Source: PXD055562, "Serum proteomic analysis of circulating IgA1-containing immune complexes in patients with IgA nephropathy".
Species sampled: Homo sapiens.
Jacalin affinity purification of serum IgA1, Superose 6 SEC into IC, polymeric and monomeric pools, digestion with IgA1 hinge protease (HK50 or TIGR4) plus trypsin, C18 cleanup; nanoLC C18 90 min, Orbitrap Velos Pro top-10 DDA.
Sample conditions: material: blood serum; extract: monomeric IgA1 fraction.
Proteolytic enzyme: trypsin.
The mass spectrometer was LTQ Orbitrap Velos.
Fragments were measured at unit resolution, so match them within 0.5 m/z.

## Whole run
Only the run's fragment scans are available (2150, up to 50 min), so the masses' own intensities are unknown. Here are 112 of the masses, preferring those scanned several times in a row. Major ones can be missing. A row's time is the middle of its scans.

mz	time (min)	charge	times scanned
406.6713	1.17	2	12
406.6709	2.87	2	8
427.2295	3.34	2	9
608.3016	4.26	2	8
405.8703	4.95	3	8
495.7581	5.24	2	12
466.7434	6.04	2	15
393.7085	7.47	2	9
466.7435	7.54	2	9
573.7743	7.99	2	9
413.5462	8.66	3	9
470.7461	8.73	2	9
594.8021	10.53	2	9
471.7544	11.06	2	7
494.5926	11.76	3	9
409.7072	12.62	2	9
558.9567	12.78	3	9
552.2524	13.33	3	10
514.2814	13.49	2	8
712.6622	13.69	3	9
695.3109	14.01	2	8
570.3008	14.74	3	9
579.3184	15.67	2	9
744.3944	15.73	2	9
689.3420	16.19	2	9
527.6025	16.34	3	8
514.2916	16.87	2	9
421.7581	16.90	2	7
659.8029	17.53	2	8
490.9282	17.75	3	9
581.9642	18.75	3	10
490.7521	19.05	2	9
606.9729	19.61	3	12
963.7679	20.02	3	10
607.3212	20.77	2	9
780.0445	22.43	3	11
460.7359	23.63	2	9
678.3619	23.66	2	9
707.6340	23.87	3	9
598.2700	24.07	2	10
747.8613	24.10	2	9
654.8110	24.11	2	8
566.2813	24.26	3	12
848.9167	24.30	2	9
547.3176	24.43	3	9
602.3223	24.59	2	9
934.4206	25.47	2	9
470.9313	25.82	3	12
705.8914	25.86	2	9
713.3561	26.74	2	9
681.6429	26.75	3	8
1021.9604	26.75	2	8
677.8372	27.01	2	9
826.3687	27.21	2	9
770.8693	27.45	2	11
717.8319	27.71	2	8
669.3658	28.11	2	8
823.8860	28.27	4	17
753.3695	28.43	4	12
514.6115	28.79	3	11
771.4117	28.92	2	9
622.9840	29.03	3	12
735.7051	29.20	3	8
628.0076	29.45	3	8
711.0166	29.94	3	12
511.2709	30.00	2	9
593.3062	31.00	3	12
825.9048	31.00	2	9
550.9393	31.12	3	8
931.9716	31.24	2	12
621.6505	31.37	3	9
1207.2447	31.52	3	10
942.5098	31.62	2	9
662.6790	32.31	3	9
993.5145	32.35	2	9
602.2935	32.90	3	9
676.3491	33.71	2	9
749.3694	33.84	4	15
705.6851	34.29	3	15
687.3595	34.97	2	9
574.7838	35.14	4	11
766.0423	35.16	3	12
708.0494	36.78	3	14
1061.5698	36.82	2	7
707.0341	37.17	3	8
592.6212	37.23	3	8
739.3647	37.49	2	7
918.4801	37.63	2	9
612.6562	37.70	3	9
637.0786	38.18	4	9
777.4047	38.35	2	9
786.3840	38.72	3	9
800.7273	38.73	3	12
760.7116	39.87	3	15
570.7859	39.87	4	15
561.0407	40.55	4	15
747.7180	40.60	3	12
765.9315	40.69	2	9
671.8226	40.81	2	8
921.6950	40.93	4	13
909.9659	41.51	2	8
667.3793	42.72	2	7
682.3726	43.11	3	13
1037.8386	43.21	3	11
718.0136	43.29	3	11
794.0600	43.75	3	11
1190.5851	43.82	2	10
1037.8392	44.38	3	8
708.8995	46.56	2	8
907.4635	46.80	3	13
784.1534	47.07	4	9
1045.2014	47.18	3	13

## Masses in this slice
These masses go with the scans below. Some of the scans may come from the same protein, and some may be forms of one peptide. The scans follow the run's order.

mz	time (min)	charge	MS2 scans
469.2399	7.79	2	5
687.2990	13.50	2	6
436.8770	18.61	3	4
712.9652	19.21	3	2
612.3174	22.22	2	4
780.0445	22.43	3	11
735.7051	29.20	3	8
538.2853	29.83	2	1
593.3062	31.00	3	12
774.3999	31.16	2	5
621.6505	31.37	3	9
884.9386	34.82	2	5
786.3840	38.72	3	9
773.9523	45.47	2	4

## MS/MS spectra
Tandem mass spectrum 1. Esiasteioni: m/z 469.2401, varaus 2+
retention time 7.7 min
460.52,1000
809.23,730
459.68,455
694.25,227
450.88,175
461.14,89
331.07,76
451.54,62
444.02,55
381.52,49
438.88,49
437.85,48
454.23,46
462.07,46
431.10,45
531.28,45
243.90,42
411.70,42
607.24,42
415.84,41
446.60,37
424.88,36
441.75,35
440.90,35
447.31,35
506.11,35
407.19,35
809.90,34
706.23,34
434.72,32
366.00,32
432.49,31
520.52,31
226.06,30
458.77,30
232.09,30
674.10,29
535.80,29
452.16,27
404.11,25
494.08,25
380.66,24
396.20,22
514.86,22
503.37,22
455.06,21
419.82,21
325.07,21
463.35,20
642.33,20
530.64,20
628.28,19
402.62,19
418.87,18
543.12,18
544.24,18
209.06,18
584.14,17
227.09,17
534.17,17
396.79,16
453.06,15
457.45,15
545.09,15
Proposed peptide: KDYAEVGR
Assignment confidence: 99%
Not ruled out: none found
Source protein: Haptoglobin (HP, P00738)
Labelled peaks:
460.52,1000 prec-H2O 2+
809.23,730 y7
459.68,455 ?
694.25,227 y6
450.88,175 ?
461.14,89 b4-NH3
331.07,76 y3
451.54,62 ?
444.02,55 ?
381.52,49 ?
438.88,49 ?
437.85,48 ?
454.23,46 ?
462.07,46 ?
431.10,45 ?
531.28,45 y5
243.90,42 b2
411.70,42 ?
607.24,42 b5
415.84,41 ?
446.60,37 ?
424.88,36 ?
441.75,35 ?
440.90,35 ?
447.31,35 ?
506.11,35 ?
407.19,35 b3
809.90,34 ?
706.23,34 b6
434.72,32 ?
366.00,32 ?
432.49,31 ?
520.52,31 ?
226.06,30 b2-H2O
458.77,30 ?
232.09,30 y2
674.10,29 ?
535.80,29 ?
452.16,27 ?
404.11,25 ?
494.08,25 ?
380.66,24 ?
396.20,22 ?
514.86,22 ?
503.37,22 ?
455.06,21 ?
419.82,21 ?
325.07,21 ?
463.35,20 ?
642.33,20 ?
530.64,20 ?
628.28,19 ?
402.62,19 ?
418.87,18 ?
543.12,18 ?
544.24,18 ?
209.06,18 ?
584.14,17 ?
227.09,17 ?
534.17,17 ?
396.79,16 ?
453.06,15 ?
457.45,15 ?
545.09,15 ?

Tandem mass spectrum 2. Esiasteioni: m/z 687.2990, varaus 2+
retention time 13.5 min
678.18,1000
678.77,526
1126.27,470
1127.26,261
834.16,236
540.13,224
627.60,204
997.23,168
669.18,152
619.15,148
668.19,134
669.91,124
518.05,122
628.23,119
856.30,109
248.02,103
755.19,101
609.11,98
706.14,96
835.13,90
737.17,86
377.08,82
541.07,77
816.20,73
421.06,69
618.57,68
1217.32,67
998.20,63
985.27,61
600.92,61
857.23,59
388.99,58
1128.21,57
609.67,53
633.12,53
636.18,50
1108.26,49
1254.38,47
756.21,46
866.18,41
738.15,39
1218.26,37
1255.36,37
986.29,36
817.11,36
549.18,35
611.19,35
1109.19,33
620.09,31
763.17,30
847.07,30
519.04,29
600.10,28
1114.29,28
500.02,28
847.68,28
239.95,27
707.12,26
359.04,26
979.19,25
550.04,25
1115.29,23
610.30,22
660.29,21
Proposed peptide: GVCEETSGAYEKT
Assignment confidence: 99%
Not ruled out: none found
Source protein: Protein AMBP (AMBP, P02760)
Labelled peaks:
678.18,1000 prec-H2O 2+
678.77,526 ?
1126.27,470 b11
1127.26,261 b11 isotope
834.16,236 b9
540.13,224 y4
627.60,204 b12 2+
997.23,168 b10
669.18,152 ?
619.15,148 b6
668.19,134 y6
669.91,124 ?
518.05,122 b5
628.23,119 ?
856.30,109 y8
248.02,103 y2
755.19,101 y7
609.11,98 y11 2+
706.14,96 b7
835.13,90 b9 isotope
737.17,86 y7-H2O
377.08,82 y3
541.07,77 y4 isotope
816.20,73 b9-H2O
421.06,69 ?
618.57,68 ?
1217.32,67 y11
998.20,63 b10 isotope
985.27,61 y9
600.92,61 ?
857.23,59 y8 isotope
388.99,58 b4
1128.21,57 ?
609.67,53 ?
633.12,53 ?
636.18,50 ?
1108.26,49 b11-H2O
1254.38,47 b12
756.21,46 y7 isotope
866.18,41 ?
738.15,39 ?
1218.26,37 y11 isotope
1255.36,37 b12 isotope
986.29,36 y9 isotope
817.11,36 b9-H2O isotope
549.18,35 ?
611.19,35 y5
1109.19,33 b11-H2O isotope
620.09,31 b6 isotope
763.17,30 b8
847.07,30 ?
519.04,29 b5 isotope
600.10,28 ?
1114.29,28 y10
500.02,28 b5-H2O
847.68,28 ?
239.95,27 ?
707.12,26 b7 isotope
359.04,26 y3-H2O
979.19,25 b10-H2O
550.04,25 ?
1115.29,23 y10 isotope
610.30,22 ?
660.29,21 ?

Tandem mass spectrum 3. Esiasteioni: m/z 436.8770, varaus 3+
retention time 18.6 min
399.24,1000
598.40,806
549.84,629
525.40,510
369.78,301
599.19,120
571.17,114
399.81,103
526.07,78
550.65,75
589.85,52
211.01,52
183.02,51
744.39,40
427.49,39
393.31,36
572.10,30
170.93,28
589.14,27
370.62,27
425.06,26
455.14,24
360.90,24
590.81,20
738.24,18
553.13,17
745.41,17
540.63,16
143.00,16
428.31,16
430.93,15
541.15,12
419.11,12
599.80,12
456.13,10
Proposed peptide: LPGCAEPWNHGK
Assignment confidence: 99%
Not ruled out: none found
Source protein: Immunoglobulin heavy constant alpha 1 (IGHA1, P01876)
Labelled peaks:
399.24,1000 y11 3+
598.40,806 y11 2+
549.84,629 y10 2+
525.40,510 ?
369.78,301 y6 2+
599.19,120 ?
571.17,114 b6
399.81,103 ?
526.07,78 ?
550.65,75 ?
589.85,52 ?
211.01,52 b2
183.02,51 a2
744.39,40 ?
427.49,39 ?
393.31,36 ?
572.10,30 b6 isotope
170.93,28 y3 2+
589.14,27 y11-H2O 2+
370.62,27 ?
425.06,26 ?
455.14,24 y4
360.90,24 ?
590.81,20 ?
738.24,18 y6
553.13,17 ?
745.41,17 ?
540.63,16 ?
143.00,16 ?
428.31,16 ?
430.93,15 ?
541.15,12 ?
419.11,12 ?
599.80,12 ?
456.13,10 y4 isotope

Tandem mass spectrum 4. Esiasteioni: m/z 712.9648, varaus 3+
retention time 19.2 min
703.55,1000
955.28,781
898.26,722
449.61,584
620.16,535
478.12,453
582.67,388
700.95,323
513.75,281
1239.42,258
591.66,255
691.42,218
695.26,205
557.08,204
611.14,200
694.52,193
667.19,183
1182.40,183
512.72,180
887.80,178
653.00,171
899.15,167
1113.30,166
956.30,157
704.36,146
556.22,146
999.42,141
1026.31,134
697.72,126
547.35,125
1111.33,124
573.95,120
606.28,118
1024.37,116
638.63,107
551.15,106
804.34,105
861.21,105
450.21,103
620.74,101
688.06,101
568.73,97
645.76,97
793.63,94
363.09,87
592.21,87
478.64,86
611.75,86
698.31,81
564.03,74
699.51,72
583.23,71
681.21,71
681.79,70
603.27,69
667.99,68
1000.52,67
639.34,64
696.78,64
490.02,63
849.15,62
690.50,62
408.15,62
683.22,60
Proposed peptide: KEDSCQLGYSAGPCM(ox)GMTSR
Assignment confidence: 95%
Not ruled out: KEDSCQLGYSAGPCMGM(ox)TSR [5%]
The doubt is over which residue is modified.
Source protein: Protein AMBP (AMBP, P02760)
Labelled peaks under the best match:
703.55,1000 ?
955.28,781 y9
898.26,722 y8
449.61,584 y8 2+
620.16,535 b12 2+
478.12,453 y9 2+
582.67,388 b11-H2O 2+
700.95,323 ?
513.75,281 y10 2+
1239.42,258 b12
591.66,255 b11 2+
691.42,218 ?
695.26,205 ?
557.08,204 y11 2+
611.14,200 b12-H2O 2+
694.52,193 ?
667.19,183 y13 2+
1182.40,183 b11
512.72,180 b9 2+
887.80,178 b17 2+
653.00,171 ?
899.15,167 y8 isotope
1113.30,166 y11
956.30,157 y9 isotope
704.36,146 ?
556.22,146 b10 2+
999.42,141 ?
1026.31,134 y10
697.72,126 ?
547.35,125 b10-H2O 2+
1111.33,124 b10
573.95,120 ?
606.28,118 ?
1024.37,116 b9
638.63,107 y12 2+
551.15,106 y5
804.34,105 b7
861.21,105 b8
450.21,103 ?
620.74,101 ?
688.06,101 ?
568.73,97 ?
645.76,97 ?
793.63,94 b15 2+
363.09,87 y3
592.21,87 ?
478.64,86 ?
611.75,86 ?
698.31,81 y6
564.03,74 ?
699.51,72 ?
583.23,71 ?
681.21,71 y6-NH3
681.79,70 ?
603.27,69 ?
667.99,68 ?
1000.52,67 ?
639.34,64 ?
696.78,64 ?
490.02,63 ?
849.15,62 ?
690.50,62 ?
408.15,62 ?
683.22,60 ?

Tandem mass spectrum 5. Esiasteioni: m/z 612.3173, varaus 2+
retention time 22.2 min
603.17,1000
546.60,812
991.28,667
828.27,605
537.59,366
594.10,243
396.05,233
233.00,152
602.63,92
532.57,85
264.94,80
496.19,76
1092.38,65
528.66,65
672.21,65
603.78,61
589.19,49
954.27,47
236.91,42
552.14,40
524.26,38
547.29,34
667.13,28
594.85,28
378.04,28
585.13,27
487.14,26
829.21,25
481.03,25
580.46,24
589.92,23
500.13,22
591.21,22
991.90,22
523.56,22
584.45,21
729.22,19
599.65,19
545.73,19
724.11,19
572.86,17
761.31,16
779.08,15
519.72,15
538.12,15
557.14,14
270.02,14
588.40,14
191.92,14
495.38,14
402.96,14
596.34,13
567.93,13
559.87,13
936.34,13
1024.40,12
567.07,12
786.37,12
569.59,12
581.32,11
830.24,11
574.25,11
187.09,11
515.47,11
Proposed peptide: LRTEGDGVYTL
Assignment confidence: 99%
Not ruled out: none found
Source protein: Haptoglobin (HP, P00738) (or a close relative)
Labelled peaks:
603.17,1000 prec-H2O 2+
546.60,812 b10 2+ or y10-H2O 2+
991.28,667 b9
828.27,605 b8
537.59,366 b10-H2O 2+
594.10,243 ?
396.05,233 y3
233.00,152 y2
602.63,92 ?
532.57,85 ?
264.94,80 ?
496.19,76 ?
1092.38,65 ?
528.66,65 ?
672.21,65 b6
603.78,61 ?
589.19,49 ?
954.27,47 y9
236.91,42 ?
552.14,40 y5
524.26,38 ?
547.29,34 ?
667.13,28 y6
594.85,28 ?
378.04,28 y3-H2O
585.13,27 ?
487.14,26 ?
829.21,25 b8 isotope
481.03,25 ?
580.46,24 ?
589.92,23 ?
500.13,22 b4
591.21,22 ?
991.90,22 ?
523.56,22 ?
584.45,21 ?
729.22,19 b7
599.65,19 ?
545.73,19 ?
724.11,19 ?
572.86,17 ?
761.31,16 ?
779.08,15 ?
519.72,15 ?
538.12,15 ?
557.14,14 ?
270.02,14 ?
588.40,14 ?
191.92,14 ?
495.38,14 ?
402.96,14 ?
596.34,13 ?
567.93,13 ?
559.87,13 ?
936.34,13 ?
1024.40,12 ?
567.07,12 ?
786.37,12 ?
569.59,12 ?
581.32,11 ?
830.24,11 ?
574.25,11 ?
187.09,11 ?
515.47,11 ?

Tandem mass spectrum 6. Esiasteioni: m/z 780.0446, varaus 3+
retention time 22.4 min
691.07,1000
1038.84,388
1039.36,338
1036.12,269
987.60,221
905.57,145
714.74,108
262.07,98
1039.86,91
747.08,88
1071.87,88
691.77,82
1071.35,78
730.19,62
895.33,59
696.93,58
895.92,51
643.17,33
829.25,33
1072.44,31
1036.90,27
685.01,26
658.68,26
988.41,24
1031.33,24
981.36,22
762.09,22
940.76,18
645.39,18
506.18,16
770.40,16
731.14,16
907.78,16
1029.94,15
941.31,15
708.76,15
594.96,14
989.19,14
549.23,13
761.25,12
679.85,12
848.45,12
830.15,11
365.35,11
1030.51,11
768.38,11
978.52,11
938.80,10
Proposed peptide: VPAPPSPQPATYTCVVSHEDSR
Assignment confidence: 99%
Not ruled out: none found
Source protein: Immunoglobulin delta heavy chain (P0DOX3) (or a close relative)
Labelled peaks:
691.07,1000 y19 3+
1038.84,388 b20 2+
1039.36,338 ?
1036.12,269 y19 2+
987.60,221 y18 2+
905.57,145 ?
714.74,108 y20 3+
262.07,98 y2
1039.86,91 ?
747.08,88 y21 3+
1071.87,88 y20 2+
691.77,82 ?
1071.35,78 ?
730.19,62 y6
895.33,59 y16 2+
696.93,58 b14-H2O 2+
895.92,51 ?
643.17,33 y5
829.25,33 y7
1072.44,31 ?
1036.90,27 ?
685.01,26 ?
658.68,26 y18 3+
988.41,24 ?
1031.33,24 y9
981.36,22 b19 2+
762.09,22 ?
940.76,18 ?
645.39,18 ?
506.18,16 ?
770.40,16 ?
731.14,16 y6 isotope
907.78,16 ?
1029.94,15 ?
941.31,15 ?
708.76,15 ?
594.96,14 ?
989.19,14 ?
549.23,13 ?
761.25,12 ?
679.85,12 ?
848.45,12 ?
830.15,11 y7 isotope
365.35,11 ?
1030.51,11 ?
768.38,11 ?
978.52,11 ?
938.80,10 ?

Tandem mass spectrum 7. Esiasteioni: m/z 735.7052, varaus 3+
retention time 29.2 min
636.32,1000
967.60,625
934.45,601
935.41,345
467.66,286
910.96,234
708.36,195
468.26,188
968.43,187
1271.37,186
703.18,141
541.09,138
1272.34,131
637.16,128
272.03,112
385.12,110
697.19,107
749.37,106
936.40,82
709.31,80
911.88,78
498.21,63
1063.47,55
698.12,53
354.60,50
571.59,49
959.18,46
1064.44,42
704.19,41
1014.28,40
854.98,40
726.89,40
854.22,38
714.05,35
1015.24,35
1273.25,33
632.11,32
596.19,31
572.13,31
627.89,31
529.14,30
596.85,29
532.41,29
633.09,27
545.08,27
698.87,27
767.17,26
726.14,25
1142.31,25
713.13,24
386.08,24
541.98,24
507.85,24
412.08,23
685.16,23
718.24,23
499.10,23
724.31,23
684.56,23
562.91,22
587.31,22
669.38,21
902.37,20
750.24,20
Proposed peptide: ADRGECVPGEQEPEPILIPR
Assignment confidence: 99%
Not ruled out: none found
Source protein: Protein AMBP (AMBP, P02760)
Labelled peaks:
636.32,1000 b12 2+
967.60,625 b18 2+
934.45,601 y8
935.41,345 y8 isotope
467.66,286 y8 2+
910.96,234 b17 2+
708.36,195 y6
468.26,188 ?
968.43,187 ?
1271.37,186 b12
703.18,141 a7
541.09,138 ?
1272.34,131 b12 isotope
637.16,128 ?
272.03,112 y2
385.12,110 y3
697.19,107 ?
749.37,106 b14 2+
936.40,82 ?
709.31,80 y6 isotope
911.88,78 ?
498.21,63 y4
1063.47,55 y9
698.12,53 ?
354.60,50 y6 2+
571.59,49 b11 2+
959.18,46 ?
1064.44,42 y9 isotope
704.19,41 ?
1014.28,40 b10
854.98,40 ?
726.89,40 ?
854.22,38 b16 2+
714.05,35 ?
1015.24,35 ?
1273.25,33 ?
632.11,32 b6
596.19,31 y10 2+
572.13,31 ?
627.89,31 ?
529.14,30 b5
596.85,29 ?
532.41,29 ?
633.09,27 ?
545.08,27 ?
698.87,27 ?
767.17,26 ?
726.14,25 ?
1142.31,25 b11
713.13,24 b7-H2O
386.08,24 y3 isotope
541.98,24 ?
507.85,24 b10 2+
412.08,23 ?
685.16,23 ?
718.24,23 ?
499.10,23 y4 isotope
724.31,23 ?
684.56,23 ?
562.91,22 ?
587.31,22 ?
669.38,21 ?
902.37,20 ?
750.24,20 ?

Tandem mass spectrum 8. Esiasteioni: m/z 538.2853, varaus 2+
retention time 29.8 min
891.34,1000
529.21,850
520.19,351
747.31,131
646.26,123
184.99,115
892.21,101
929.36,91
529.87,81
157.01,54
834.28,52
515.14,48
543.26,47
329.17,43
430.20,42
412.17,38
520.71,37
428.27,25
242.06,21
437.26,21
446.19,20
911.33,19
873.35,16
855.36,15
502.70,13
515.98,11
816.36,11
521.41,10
Proposed peptide: AIGSTCPWLK
Assignment confidence: 99%
Not ruled out: none found
Source protein: Protein AMBP (AMBP, P02760)
Labelled peaks:
891.34,1000 y8
529.21,850 prec-H2O 2+
520.19,351 ?
747.31,131 y6
646.26,123 y5
184.99,115 b2
892.21,101 y8 isotope
929.36,91 b9
529.87,81 ?
157.01,54 a2
834.28,52 y7
515.14,48 b6-H2O
543.26,47 y4
329.17,43 b4
430.20,42 b5
412.17,38 b5-H2O
520.71,37 ?
428.27,25 y3-H2O
242.06,21 ?
437.26,21 y8-H2O 2+
446.19,20 y3
911.33,19 b9-H2O
873.35,16 y8-H2O
855.36,15 ?
502.70,13 ?
515.98,11 b6-H2O isotope
816.36,11 ?
521.41,10 ?

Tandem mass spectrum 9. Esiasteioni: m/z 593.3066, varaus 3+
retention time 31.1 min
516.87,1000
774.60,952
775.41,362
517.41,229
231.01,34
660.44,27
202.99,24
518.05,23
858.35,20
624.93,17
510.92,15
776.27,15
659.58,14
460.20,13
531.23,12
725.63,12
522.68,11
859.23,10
Proposed peptide: VMPICLPSKDYAEVGR
Assignment confidence: 90%
Not ruled out: none found
Source protein: Haptoglobin (HP, P00738)
Labelled peaks:
516.87,1000 y14 3+
774.60,952 y14 2+
775.41,362 ?
517.41,229 ?
231.01,34 b2
660.44,27 ?
202.99,24 a2
518.05,23 ?
858.35,20 ?
624.93,17 ?
510.92,15 ?
776.27,15 ?
659.58,14 ?
460.20,13 ?
531.23,12 ?
725.63,12 ?
522.68,11 ?
859.23,10 ?

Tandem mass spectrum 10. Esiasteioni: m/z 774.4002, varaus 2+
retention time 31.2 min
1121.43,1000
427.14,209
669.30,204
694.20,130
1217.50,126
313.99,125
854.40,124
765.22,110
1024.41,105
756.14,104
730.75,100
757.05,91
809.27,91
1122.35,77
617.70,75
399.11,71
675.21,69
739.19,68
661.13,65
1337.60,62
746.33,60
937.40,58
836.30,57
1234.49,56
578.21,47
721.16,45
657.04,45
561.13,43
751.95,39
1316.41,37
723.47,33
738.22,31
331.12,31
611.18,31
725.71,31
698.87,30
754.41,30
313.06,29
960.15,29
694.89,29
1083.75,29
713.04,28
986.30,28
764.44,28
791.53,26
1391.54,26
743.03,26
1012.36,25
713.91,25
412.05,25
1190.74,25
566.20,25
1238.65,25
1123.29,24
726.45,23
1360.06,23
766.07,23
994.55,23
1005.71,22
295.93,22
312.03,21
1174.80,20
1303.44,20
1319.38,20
Relative to scan 1, this peptide measures about 610.32 Da heavier. The peaks in common include scan 1's y3, y6 and y7. Shifted by that mass: scan 1's b2 to 854.40 (b8 here), b5 to 1217.50 (b11 here), b6 to 1316.41 (b12 here).
Proposed peptide: PICLPSKDYAEVGR
Assignment confidence: 99%
Not ruled out: none found
Source protein: Haptoglobin (HP, P00738)
Labelled peaks:
1121.43,1000 y10
427.14,209 b4
669.30,204 y12 2+
694.20,130 y6
1217.50,126 b11
313.99,125 b3
854.40,124 b8
765.22,110 prec-H2O 2+
1024.41,105 y9
756.14,104 ?
730.75,100 ?
757.05,91 ?
809.27,91 y7
1122.35,77 y10 isotope
617.70,75 y11 2+
399.11,71 a4
675.21,69 ?
739.19,68 b7
661.13,65 ?
1337.60,62 y12
746.33,60 ?
937.40,58 y8
836.30,57 b8-H2O
1234.49,56 y11
578.21,47 ?
721.16,45 ?
657.04,45 ?
561.13,43 ?
751.95,39 ?
1316.41,37 b12
723.47,33 ?
738.22,31 ?
331.12,31 y3
611.18,31 b6
725.71,31 ?
698.87,30 ?
754.41,30 ?
313.06,29 y3-H2O
960.15,29 ?
694.89,29 ?
1083.75,29 ?
713.04,28 ?
986.30,28 ?
764.44,28 ?
791.53,26 ?
1391.54,26 ?
743.03,26 ?
1012.36,25 ?
713.91,25 ?
412.05,25 ?
1190.74,25 ?
566.20,25 ?
1238.65,25 ?
1123.29,24 ?
726.45,23 ?
1360.06,23 ?
766.07,23 ?
994.55,23 ?
1005.71,22 ?
295.93,22 ?
312.03,21 ?
1174.80,20 ?
1303.44,20 ?
1319.38,20 ?

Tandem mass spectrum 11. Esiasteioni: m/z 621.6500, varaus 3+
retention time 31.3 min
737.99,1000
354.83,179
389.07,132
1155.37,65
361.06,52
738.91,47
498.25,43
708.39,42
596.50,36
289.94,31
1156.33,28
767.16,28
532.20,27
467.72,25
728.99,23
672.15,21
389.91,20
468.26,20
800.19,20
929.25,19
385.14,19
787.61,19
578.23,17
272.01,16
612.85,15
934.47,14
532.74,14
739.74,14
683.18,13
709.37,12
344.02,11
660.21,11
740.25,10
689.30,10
Against scan 7, the neutral mass is about 342.17 Da lighter. Recurring here: scan 7's y4, y6, y6 2+, y8, y8 2+ and y10 2+. Shifted by that mass: that scan's b6 to 289.94 (b3 here), b10 to 672.15 (b7 here), b11 to 800.19 (b8 here), b12 to 929.25 (b9 here).
Proposed peptide: GECVPGEQEPEPILIPR
Assignment confidence: 99%
Not ruled out: none found
Source protein: Protein AMBP (AMBP, P02760)
Labelled peaks:
737.99,1000 y13 2+
354.83,179 y6 2+
389.07,132 b4
1155.37,65 b11
361.06,52 a4
738.91,47 ?
498.25,43 y4
708.39,42 y6
596.50,36 y10 2+
289.94,31 b3
1156.33,28 b11 isotope
767.16,28 ?
532.20,27 y9 2+
467.72,25 y8 2+
728.99,23 y13-H2O 2+
672.15,21 b7
389.91,20 b4 isotope
468.26,20 ?
800.19,20 b8
929.25,19 b9
385.14,19 ?
787.61,19 ?
578.23,17 ?
272.01,16 ?
612.85,15 ?
934.47,14 y8
532.74,14 ?
739.74,14 ?
683.18,13 ?
709.37,12 y6 isotope
344.02,11 ?
660.21,11 ?
740.25,10 ?
689.30,10 ?

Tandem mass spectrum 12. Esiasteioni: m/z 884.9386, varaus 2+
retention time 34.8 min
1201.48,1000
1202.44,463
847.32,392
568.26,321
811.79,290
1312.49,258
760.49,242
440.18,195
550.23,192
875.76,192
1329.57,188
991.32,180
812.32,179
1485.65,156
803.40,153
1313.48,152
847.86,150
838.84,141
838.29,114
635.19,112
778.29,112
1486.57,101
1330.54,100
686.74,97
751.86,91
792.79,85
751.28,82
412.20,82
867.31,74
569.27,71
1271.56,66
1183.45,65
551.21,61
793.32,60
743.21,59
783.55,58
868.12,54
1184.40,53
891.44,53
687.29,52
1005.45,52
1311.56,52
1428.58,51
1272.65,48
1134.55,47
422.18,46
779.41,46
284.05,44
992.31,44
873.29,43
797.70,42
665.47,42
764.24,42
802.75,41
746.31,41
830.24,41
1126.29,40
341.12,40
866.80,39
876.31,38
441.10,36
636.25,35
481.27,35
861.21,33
Proposed peptide: SPVGVQPILNEHTFCAG
Assignment confidence: 99%
Not ruled out: none found
Source protein: Haptoglobin (HP, P00738)
Labelled peaks:
1201.48,1000 y11
1202.44,463 y11 isotope
847.32,392 b16 2+
568.26,321 b6
811.79,290 b15 2+
1312.49,258 y12-NH3
760.49,242 b14 2+ or b8-H2O
440.18,195 b5
550.23,192 b6-H2O
875.76,192 prec-H2O 2+
1329.57,188 y12
991.32,180 y9
812.32,179 ?
1485.65,156 y14
803.40,153 ?
1313.48,152 y12-NH3 isotope
847.86,150 ?
838.84,141 ?
838.29,114 ?
635.19,112 y6
778.29,112 b8
1486.57,101 y14 isotope
1330.54,100 y12 isotope
686.74,97 b13 2+
751.86,91 ?
792.79,85 y15 2+
751.28,82 ?
412.20,82 a5
867.31,74 ?
569.27,71 b6 isotope
1271.56,66 b12
1183.45,65 y11-H2O
551.21,61 ?
793.32,60 ?
743.21,59 y14 2+
783.55,58 ?
868.12,54 ?
1184.40,53 ?
891.44,53 b9
687.29,52 ?
1005.45,52 b10
1311.56,52 y12-H2O
1428.58,51 y13
1272.65,48 b12 isotope
1134.55,47 b11
422.18,46 b5-H2O
779.41,46 b8 isotope
284.05,44 b3
992.31,44 y9 isotope
873.29,43 ?
797.70,42 ?
665.47,42 ?
764.24,42 y7
802.75,41 ?
746.31,41 y7-H2O
830.24,41 ?
1126.29,40 ?
341.12,40 b4
866.80,39 ?
876.31,38 ?
441.10,36 b5 isotope
636.25,35 y6 isotope
481.27,35 ?
861.21,33 y8-NH3

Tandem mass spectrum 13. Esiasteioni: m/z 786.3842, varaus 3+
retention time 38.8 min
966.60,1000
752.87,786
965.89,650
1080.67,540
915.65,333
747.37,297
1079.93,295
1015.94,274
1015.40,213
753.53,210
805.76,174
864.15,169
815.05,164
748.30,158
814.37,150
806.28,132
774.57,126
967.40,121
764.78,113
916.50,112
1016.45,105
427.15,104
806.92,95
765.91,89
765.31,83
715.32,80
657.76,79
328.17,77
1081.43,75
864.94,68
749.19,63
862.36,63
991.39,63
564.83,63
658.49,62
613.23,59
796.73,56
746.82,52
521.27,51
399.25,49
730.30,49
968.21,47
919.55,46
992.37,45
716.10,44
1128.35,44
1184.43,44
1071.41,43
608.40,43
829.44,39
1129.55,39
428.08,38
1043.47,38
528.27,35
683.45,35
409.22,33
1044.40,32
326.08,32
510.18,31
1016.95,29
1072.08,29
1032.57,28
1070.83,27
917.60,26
Proposed peptide: TPEVTCVVVDVSHEDPEVQFK
Assignment confidence: 99%
Not ruled out: none found
Source protein: Immunoglobulin heavy constant gamma 3 (IGHG3, P01860)
Labelled peaks:
966.60,1000 ?
752.87,786 y20 3+
965.89,650 y17 2+
1080.67,540 ?
915.65,333 y16 2+
747.37,297 y6
1079.93,295 y19 2+
1015.94,274 y18 2+
1015.40,213 ?
753.53,210 ?
805.76,174 ?
864.15,169 y15 2+
815.05,164 ?
748.30,158 ?
814.37,150 y14 2+
806.28,132 ?
774.57,126 ?
967.40,121 ?
764.78,113 y13 2+
916.50,112 ?
1016.45,105 ?
427.15,104 b4
806.92,95 ?
765.91,89 ?
765.31,83 ?
715.32,80 y12 2+
657.76,79 y11 2+
328.17,77 b3
1081.43,75 ?
864.94,68 ?
749.19,63 ?
862.36,63 y7
991.39,63 y8
564.83,63 ?
658.49,62 ?
613.23,59 b6-H2O
796.73,56 ?
746.82,52 ?
521.27,51 y4
399.25,49 ?
730.30,49 b7
968.21,47 ?
919.55,46 ?
992.37,45 y8 isotope
716.10,44 ?
1128.35,44 ?
1184.43,44 ?
1071.41,43 ?
608.40,43 y10 2+
829.44,39 b8
1129.55,39 ?
428.08,38 b4 isotope
1043.47,38 b10
528.27,35 b5
683.45,35 ?
409.22,33 b4-H2O
1044.40,32 ?
326.08,32 ?
510.18,31 ?
1016.95,29 ?
1072.08,29 ?
1032.57,28 b19 2+
1070.83,27 ?
917.60,26 ?

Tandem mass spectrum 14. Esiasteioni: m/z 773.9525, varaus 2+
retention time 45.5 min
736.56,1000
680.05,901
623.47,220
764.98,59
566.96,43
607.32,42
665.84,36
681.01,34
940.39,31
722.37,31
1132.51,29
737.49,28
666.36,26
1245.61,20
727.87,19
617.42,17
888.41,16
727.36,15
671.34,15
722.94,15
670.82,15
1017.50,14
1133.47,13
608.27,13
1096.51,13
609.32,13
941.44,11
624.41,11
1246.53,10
Proposed peptide: LSLHRPALEDLLLG
Assignment confidence: 99%
Not ruled out: none found
Source protein: Immunoglobulin heavy constant alpha 1 (IGHA1, P01876) (or a close relative)
Labelled peaks:
736.56,1000 b13 2+
680.05,901 b12 2+
623.47,220 b11 2+
764.98,59 prec-H2O 2+
566.96,43 b10 2+
607.32,42 b5
665.84,36 ?
681.01,34 ?
940.39,31 y9
722.37,31 ?
1132.51,29 b10
737.49,28 ?
666.36,26 ?
1245.61,20 b11
727.87,19 ?
617.42,17 ?
888.41,16 b8
727.36,15 ?
671.34,15 ?
722.94,15 ?
670.82,15 ?
1017.50,14 b9
1133.47,13 b10 isotope
608.27,13 b5 isotope
1096.51,13 ?
609.32,13 ?
941.44,11 y9 isotope
624.41,11 ?
1246.53,10 b11 isotope

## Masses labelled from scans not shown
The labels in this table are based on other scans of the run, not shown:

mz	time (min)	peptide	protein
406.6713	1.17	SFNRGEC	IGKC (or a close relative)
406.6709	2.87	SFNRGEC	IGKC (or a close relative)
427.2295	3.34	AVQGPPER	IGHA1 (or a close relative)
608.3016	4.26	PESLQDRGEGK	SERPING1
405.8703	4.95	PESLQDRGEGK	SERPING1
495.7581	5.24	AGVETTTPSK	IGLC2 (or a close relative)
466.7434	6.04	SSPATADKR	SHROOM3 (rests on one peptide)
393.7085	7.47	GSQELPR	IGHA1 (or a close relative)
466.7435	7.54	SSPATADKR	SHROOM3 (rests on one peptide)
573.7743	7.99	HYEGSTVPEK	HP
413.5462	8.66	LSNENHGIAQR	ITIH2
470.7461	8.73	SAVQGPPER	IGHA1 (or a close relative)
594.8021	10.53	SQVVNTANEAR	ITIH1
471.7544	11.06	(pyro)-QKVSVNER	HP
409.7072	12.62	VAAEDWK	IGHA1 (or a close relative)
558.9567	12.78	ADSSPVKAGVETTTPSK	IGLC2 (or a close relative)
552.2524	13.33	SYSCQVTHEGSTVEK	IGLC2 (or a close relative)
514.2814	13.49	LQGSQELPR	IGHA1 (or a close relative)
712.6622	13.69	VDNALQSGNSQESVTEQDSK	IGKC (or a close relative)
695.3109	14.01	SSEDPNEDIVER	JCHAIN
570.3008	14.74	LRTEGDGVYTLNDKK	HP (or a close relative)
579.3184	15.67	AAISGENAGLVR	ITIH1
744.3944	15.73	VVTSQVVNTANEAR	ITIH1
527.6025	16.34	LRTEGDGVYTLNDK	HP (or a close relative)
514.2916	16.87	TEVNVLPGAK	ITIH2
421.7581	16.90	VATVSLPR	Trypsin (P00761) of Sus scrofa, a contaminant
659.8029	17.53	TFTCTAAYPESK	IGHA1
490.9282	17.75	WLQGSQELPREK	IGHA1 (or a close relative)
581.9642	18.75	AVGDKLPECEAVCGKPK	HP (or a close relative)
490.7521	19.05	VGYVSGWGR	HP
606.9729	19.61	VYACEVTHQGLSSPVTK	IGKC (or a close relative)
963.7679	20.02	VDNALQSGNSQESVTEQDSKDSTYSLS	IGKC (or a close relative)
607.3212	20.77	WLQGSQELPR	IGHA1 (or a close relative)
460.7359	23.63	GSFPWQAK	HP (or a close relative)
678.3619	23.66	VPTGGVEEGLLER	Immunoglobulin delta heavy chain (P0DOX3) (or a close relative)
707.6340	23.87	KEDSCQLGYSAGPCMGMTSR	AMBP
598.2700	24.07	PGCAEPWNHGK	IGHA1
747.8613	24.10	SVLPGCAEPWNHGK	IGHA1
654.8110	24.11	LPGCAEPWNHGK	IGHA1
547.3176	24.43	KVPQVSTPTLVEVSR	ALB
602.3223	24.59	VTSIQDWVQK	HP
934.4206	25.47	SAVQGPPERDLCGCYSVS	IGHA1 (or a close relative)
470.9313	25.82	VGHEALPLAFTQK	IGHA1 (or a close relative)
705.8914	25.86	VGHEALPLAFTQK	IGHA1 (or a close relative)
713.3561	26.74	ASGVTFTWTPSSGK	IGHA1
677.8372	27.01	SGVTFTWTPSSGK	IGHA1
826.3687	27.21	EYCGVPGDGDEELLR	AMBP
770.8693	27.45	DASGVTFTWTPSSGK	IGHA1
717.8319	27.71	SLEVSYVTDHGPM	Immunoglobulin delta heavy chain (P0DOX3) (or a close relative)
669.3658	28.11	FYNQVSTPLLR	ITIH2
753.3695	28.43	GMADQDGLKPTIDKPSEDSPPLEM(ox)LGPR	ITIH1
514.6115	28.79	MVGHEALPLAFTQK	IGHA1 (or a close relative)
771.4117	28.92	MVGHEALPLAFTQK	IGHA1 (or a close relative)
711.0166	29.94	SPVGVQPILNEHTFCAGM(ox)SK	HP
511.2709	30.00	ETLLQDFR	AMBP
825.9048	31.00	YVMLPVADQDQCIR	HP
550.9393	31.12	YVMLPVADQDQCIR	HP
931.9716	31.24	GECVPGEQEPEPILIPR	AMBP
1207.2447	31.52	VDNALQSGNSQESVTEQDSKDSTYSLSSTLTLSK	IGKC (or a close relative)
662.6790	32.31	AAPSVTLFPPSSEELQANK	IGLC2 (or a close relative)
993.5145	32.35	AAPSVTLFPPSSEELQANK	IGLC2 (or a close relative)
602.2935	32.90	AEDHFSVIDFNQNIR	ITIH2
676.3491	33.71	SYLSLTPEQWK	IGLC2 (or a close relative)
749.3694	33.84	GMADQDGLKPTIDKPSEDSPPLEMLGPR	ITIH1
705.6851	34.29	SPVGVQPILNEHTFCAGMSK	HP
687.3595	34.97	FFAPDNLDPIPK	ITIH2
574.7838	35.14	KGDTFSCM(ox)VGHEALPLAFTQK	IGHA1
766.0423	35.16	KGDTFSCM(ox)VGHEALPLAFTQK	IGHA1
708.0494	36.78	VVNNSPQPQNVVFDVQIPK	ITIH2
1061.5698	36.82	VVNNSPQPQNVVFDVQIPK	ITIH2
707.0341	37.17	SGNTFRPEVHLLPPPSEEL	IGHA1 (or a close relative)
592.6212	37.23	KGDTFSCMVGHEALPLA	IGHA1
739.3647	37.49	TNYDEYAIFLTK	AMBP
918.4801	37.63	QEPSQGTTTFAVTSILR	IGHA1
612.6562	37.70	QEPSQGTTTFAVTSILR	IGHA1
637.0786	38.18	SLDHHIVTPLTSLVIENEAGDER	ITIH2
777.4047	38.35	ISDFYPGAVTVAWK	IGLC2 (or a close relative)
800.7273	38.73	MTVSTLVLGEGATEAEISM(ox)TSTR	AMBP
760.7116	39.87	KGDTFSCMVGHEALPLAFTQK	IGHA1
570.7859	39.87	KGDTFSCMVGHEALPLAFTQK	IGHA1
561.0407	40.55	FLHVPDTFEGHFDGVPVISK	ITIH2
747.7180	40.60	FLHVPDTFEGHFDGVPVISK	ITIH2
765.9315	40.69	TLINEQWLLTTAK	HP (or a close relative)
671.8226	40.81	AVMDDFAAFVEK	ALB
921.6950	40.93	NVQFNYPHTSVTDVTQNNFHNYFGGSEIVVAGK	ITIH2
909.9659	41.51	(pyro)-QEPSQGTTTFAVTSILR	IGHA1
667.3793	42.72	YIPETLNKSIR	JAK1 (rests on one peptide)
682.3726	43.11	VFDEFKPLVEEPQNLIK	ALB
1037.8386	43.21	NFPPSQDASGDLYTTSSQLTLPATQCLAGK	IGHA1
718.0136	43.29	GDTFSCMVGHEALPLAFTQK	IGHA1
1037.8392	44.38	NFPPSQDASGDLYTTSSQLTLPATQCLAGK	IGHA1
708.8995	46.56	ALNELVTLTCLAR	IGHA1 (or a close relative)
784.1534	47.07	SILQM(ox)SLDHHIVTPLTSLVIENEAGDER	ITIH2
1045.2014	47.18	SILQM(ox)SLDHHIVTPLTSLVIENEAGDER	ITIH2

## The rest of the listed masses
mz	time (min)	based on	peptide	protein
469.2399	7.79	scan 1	KDYAEVGR	HP
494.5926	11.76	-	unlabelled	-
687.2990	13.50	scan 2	GVCEETSGAYEKT	AMBP
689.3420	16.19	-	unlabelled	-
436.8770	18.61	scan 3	LPGCAEPWNHGK	IGHA1
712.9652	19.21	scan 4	KEDSCQLGYSAGPCM(ox)GMTSR (site uncertain)	AMBP
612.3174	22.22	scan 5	LRTEGDGVYTL	HP (or a close relative)
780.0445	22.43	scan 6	VPAPPSPQPATYTCVVSHEDSR	Immunoglobulin delta heavy chain (P0DOX3) (or a close relative)
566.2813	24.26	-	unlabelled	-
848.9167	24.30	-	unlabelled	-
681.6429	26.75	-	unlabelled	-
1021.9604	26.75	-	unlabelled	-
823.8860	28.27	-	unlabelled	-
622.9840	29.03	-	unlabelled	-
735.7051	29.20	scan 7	ADRGECVPGEQEPEPILIPR	AMBP
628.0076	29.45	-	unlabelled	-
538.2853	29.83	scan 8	AIGSTCPWLK	AMBP
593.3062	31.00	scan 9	VMPICLPSKDYAEVGR	HP
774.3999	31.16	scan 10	PICLPSKDYAEVGR	HP
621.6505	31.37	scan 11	GECVPGEQEPEPILIPR	AMBP
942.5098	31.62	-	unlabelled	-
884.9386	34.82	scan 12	SPVGVQPILNEHTFCAG	HP
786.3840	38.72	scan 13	TPEVTCVVVDVSHEDPEVQFK	IGHG3
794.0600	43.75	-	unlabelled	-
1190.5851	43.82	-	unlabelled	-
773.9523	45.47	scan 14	LSLHRPALEDLLLG	IGHA1 (or a close relative)
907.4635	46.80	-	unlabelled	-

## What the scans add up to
- Scans 1, 5, 9, 10 and 12: 5 peptides of Haptoglobin (HP, P00738). These scans cover residues 58-68, 262-277 and 326-342 of its 406 residues. 1 of the peptides could also come from a close relative.
- Scans 2, 4, 7, 8 and 11: 5 peptides of Protein AMBP (AMBP, P02760). These scans cover residues 48-57, 89-101, 183-202 and 227-246 of its 352 residues.
- Scans 3 and 14: 2 peptides of Immunoglobulin heavy constant alpha 1 (IGHA1, P01876). These scans cover residues 127-140 and 189-200 of its 398 residues. 1 of the peptides could also come from a close relative.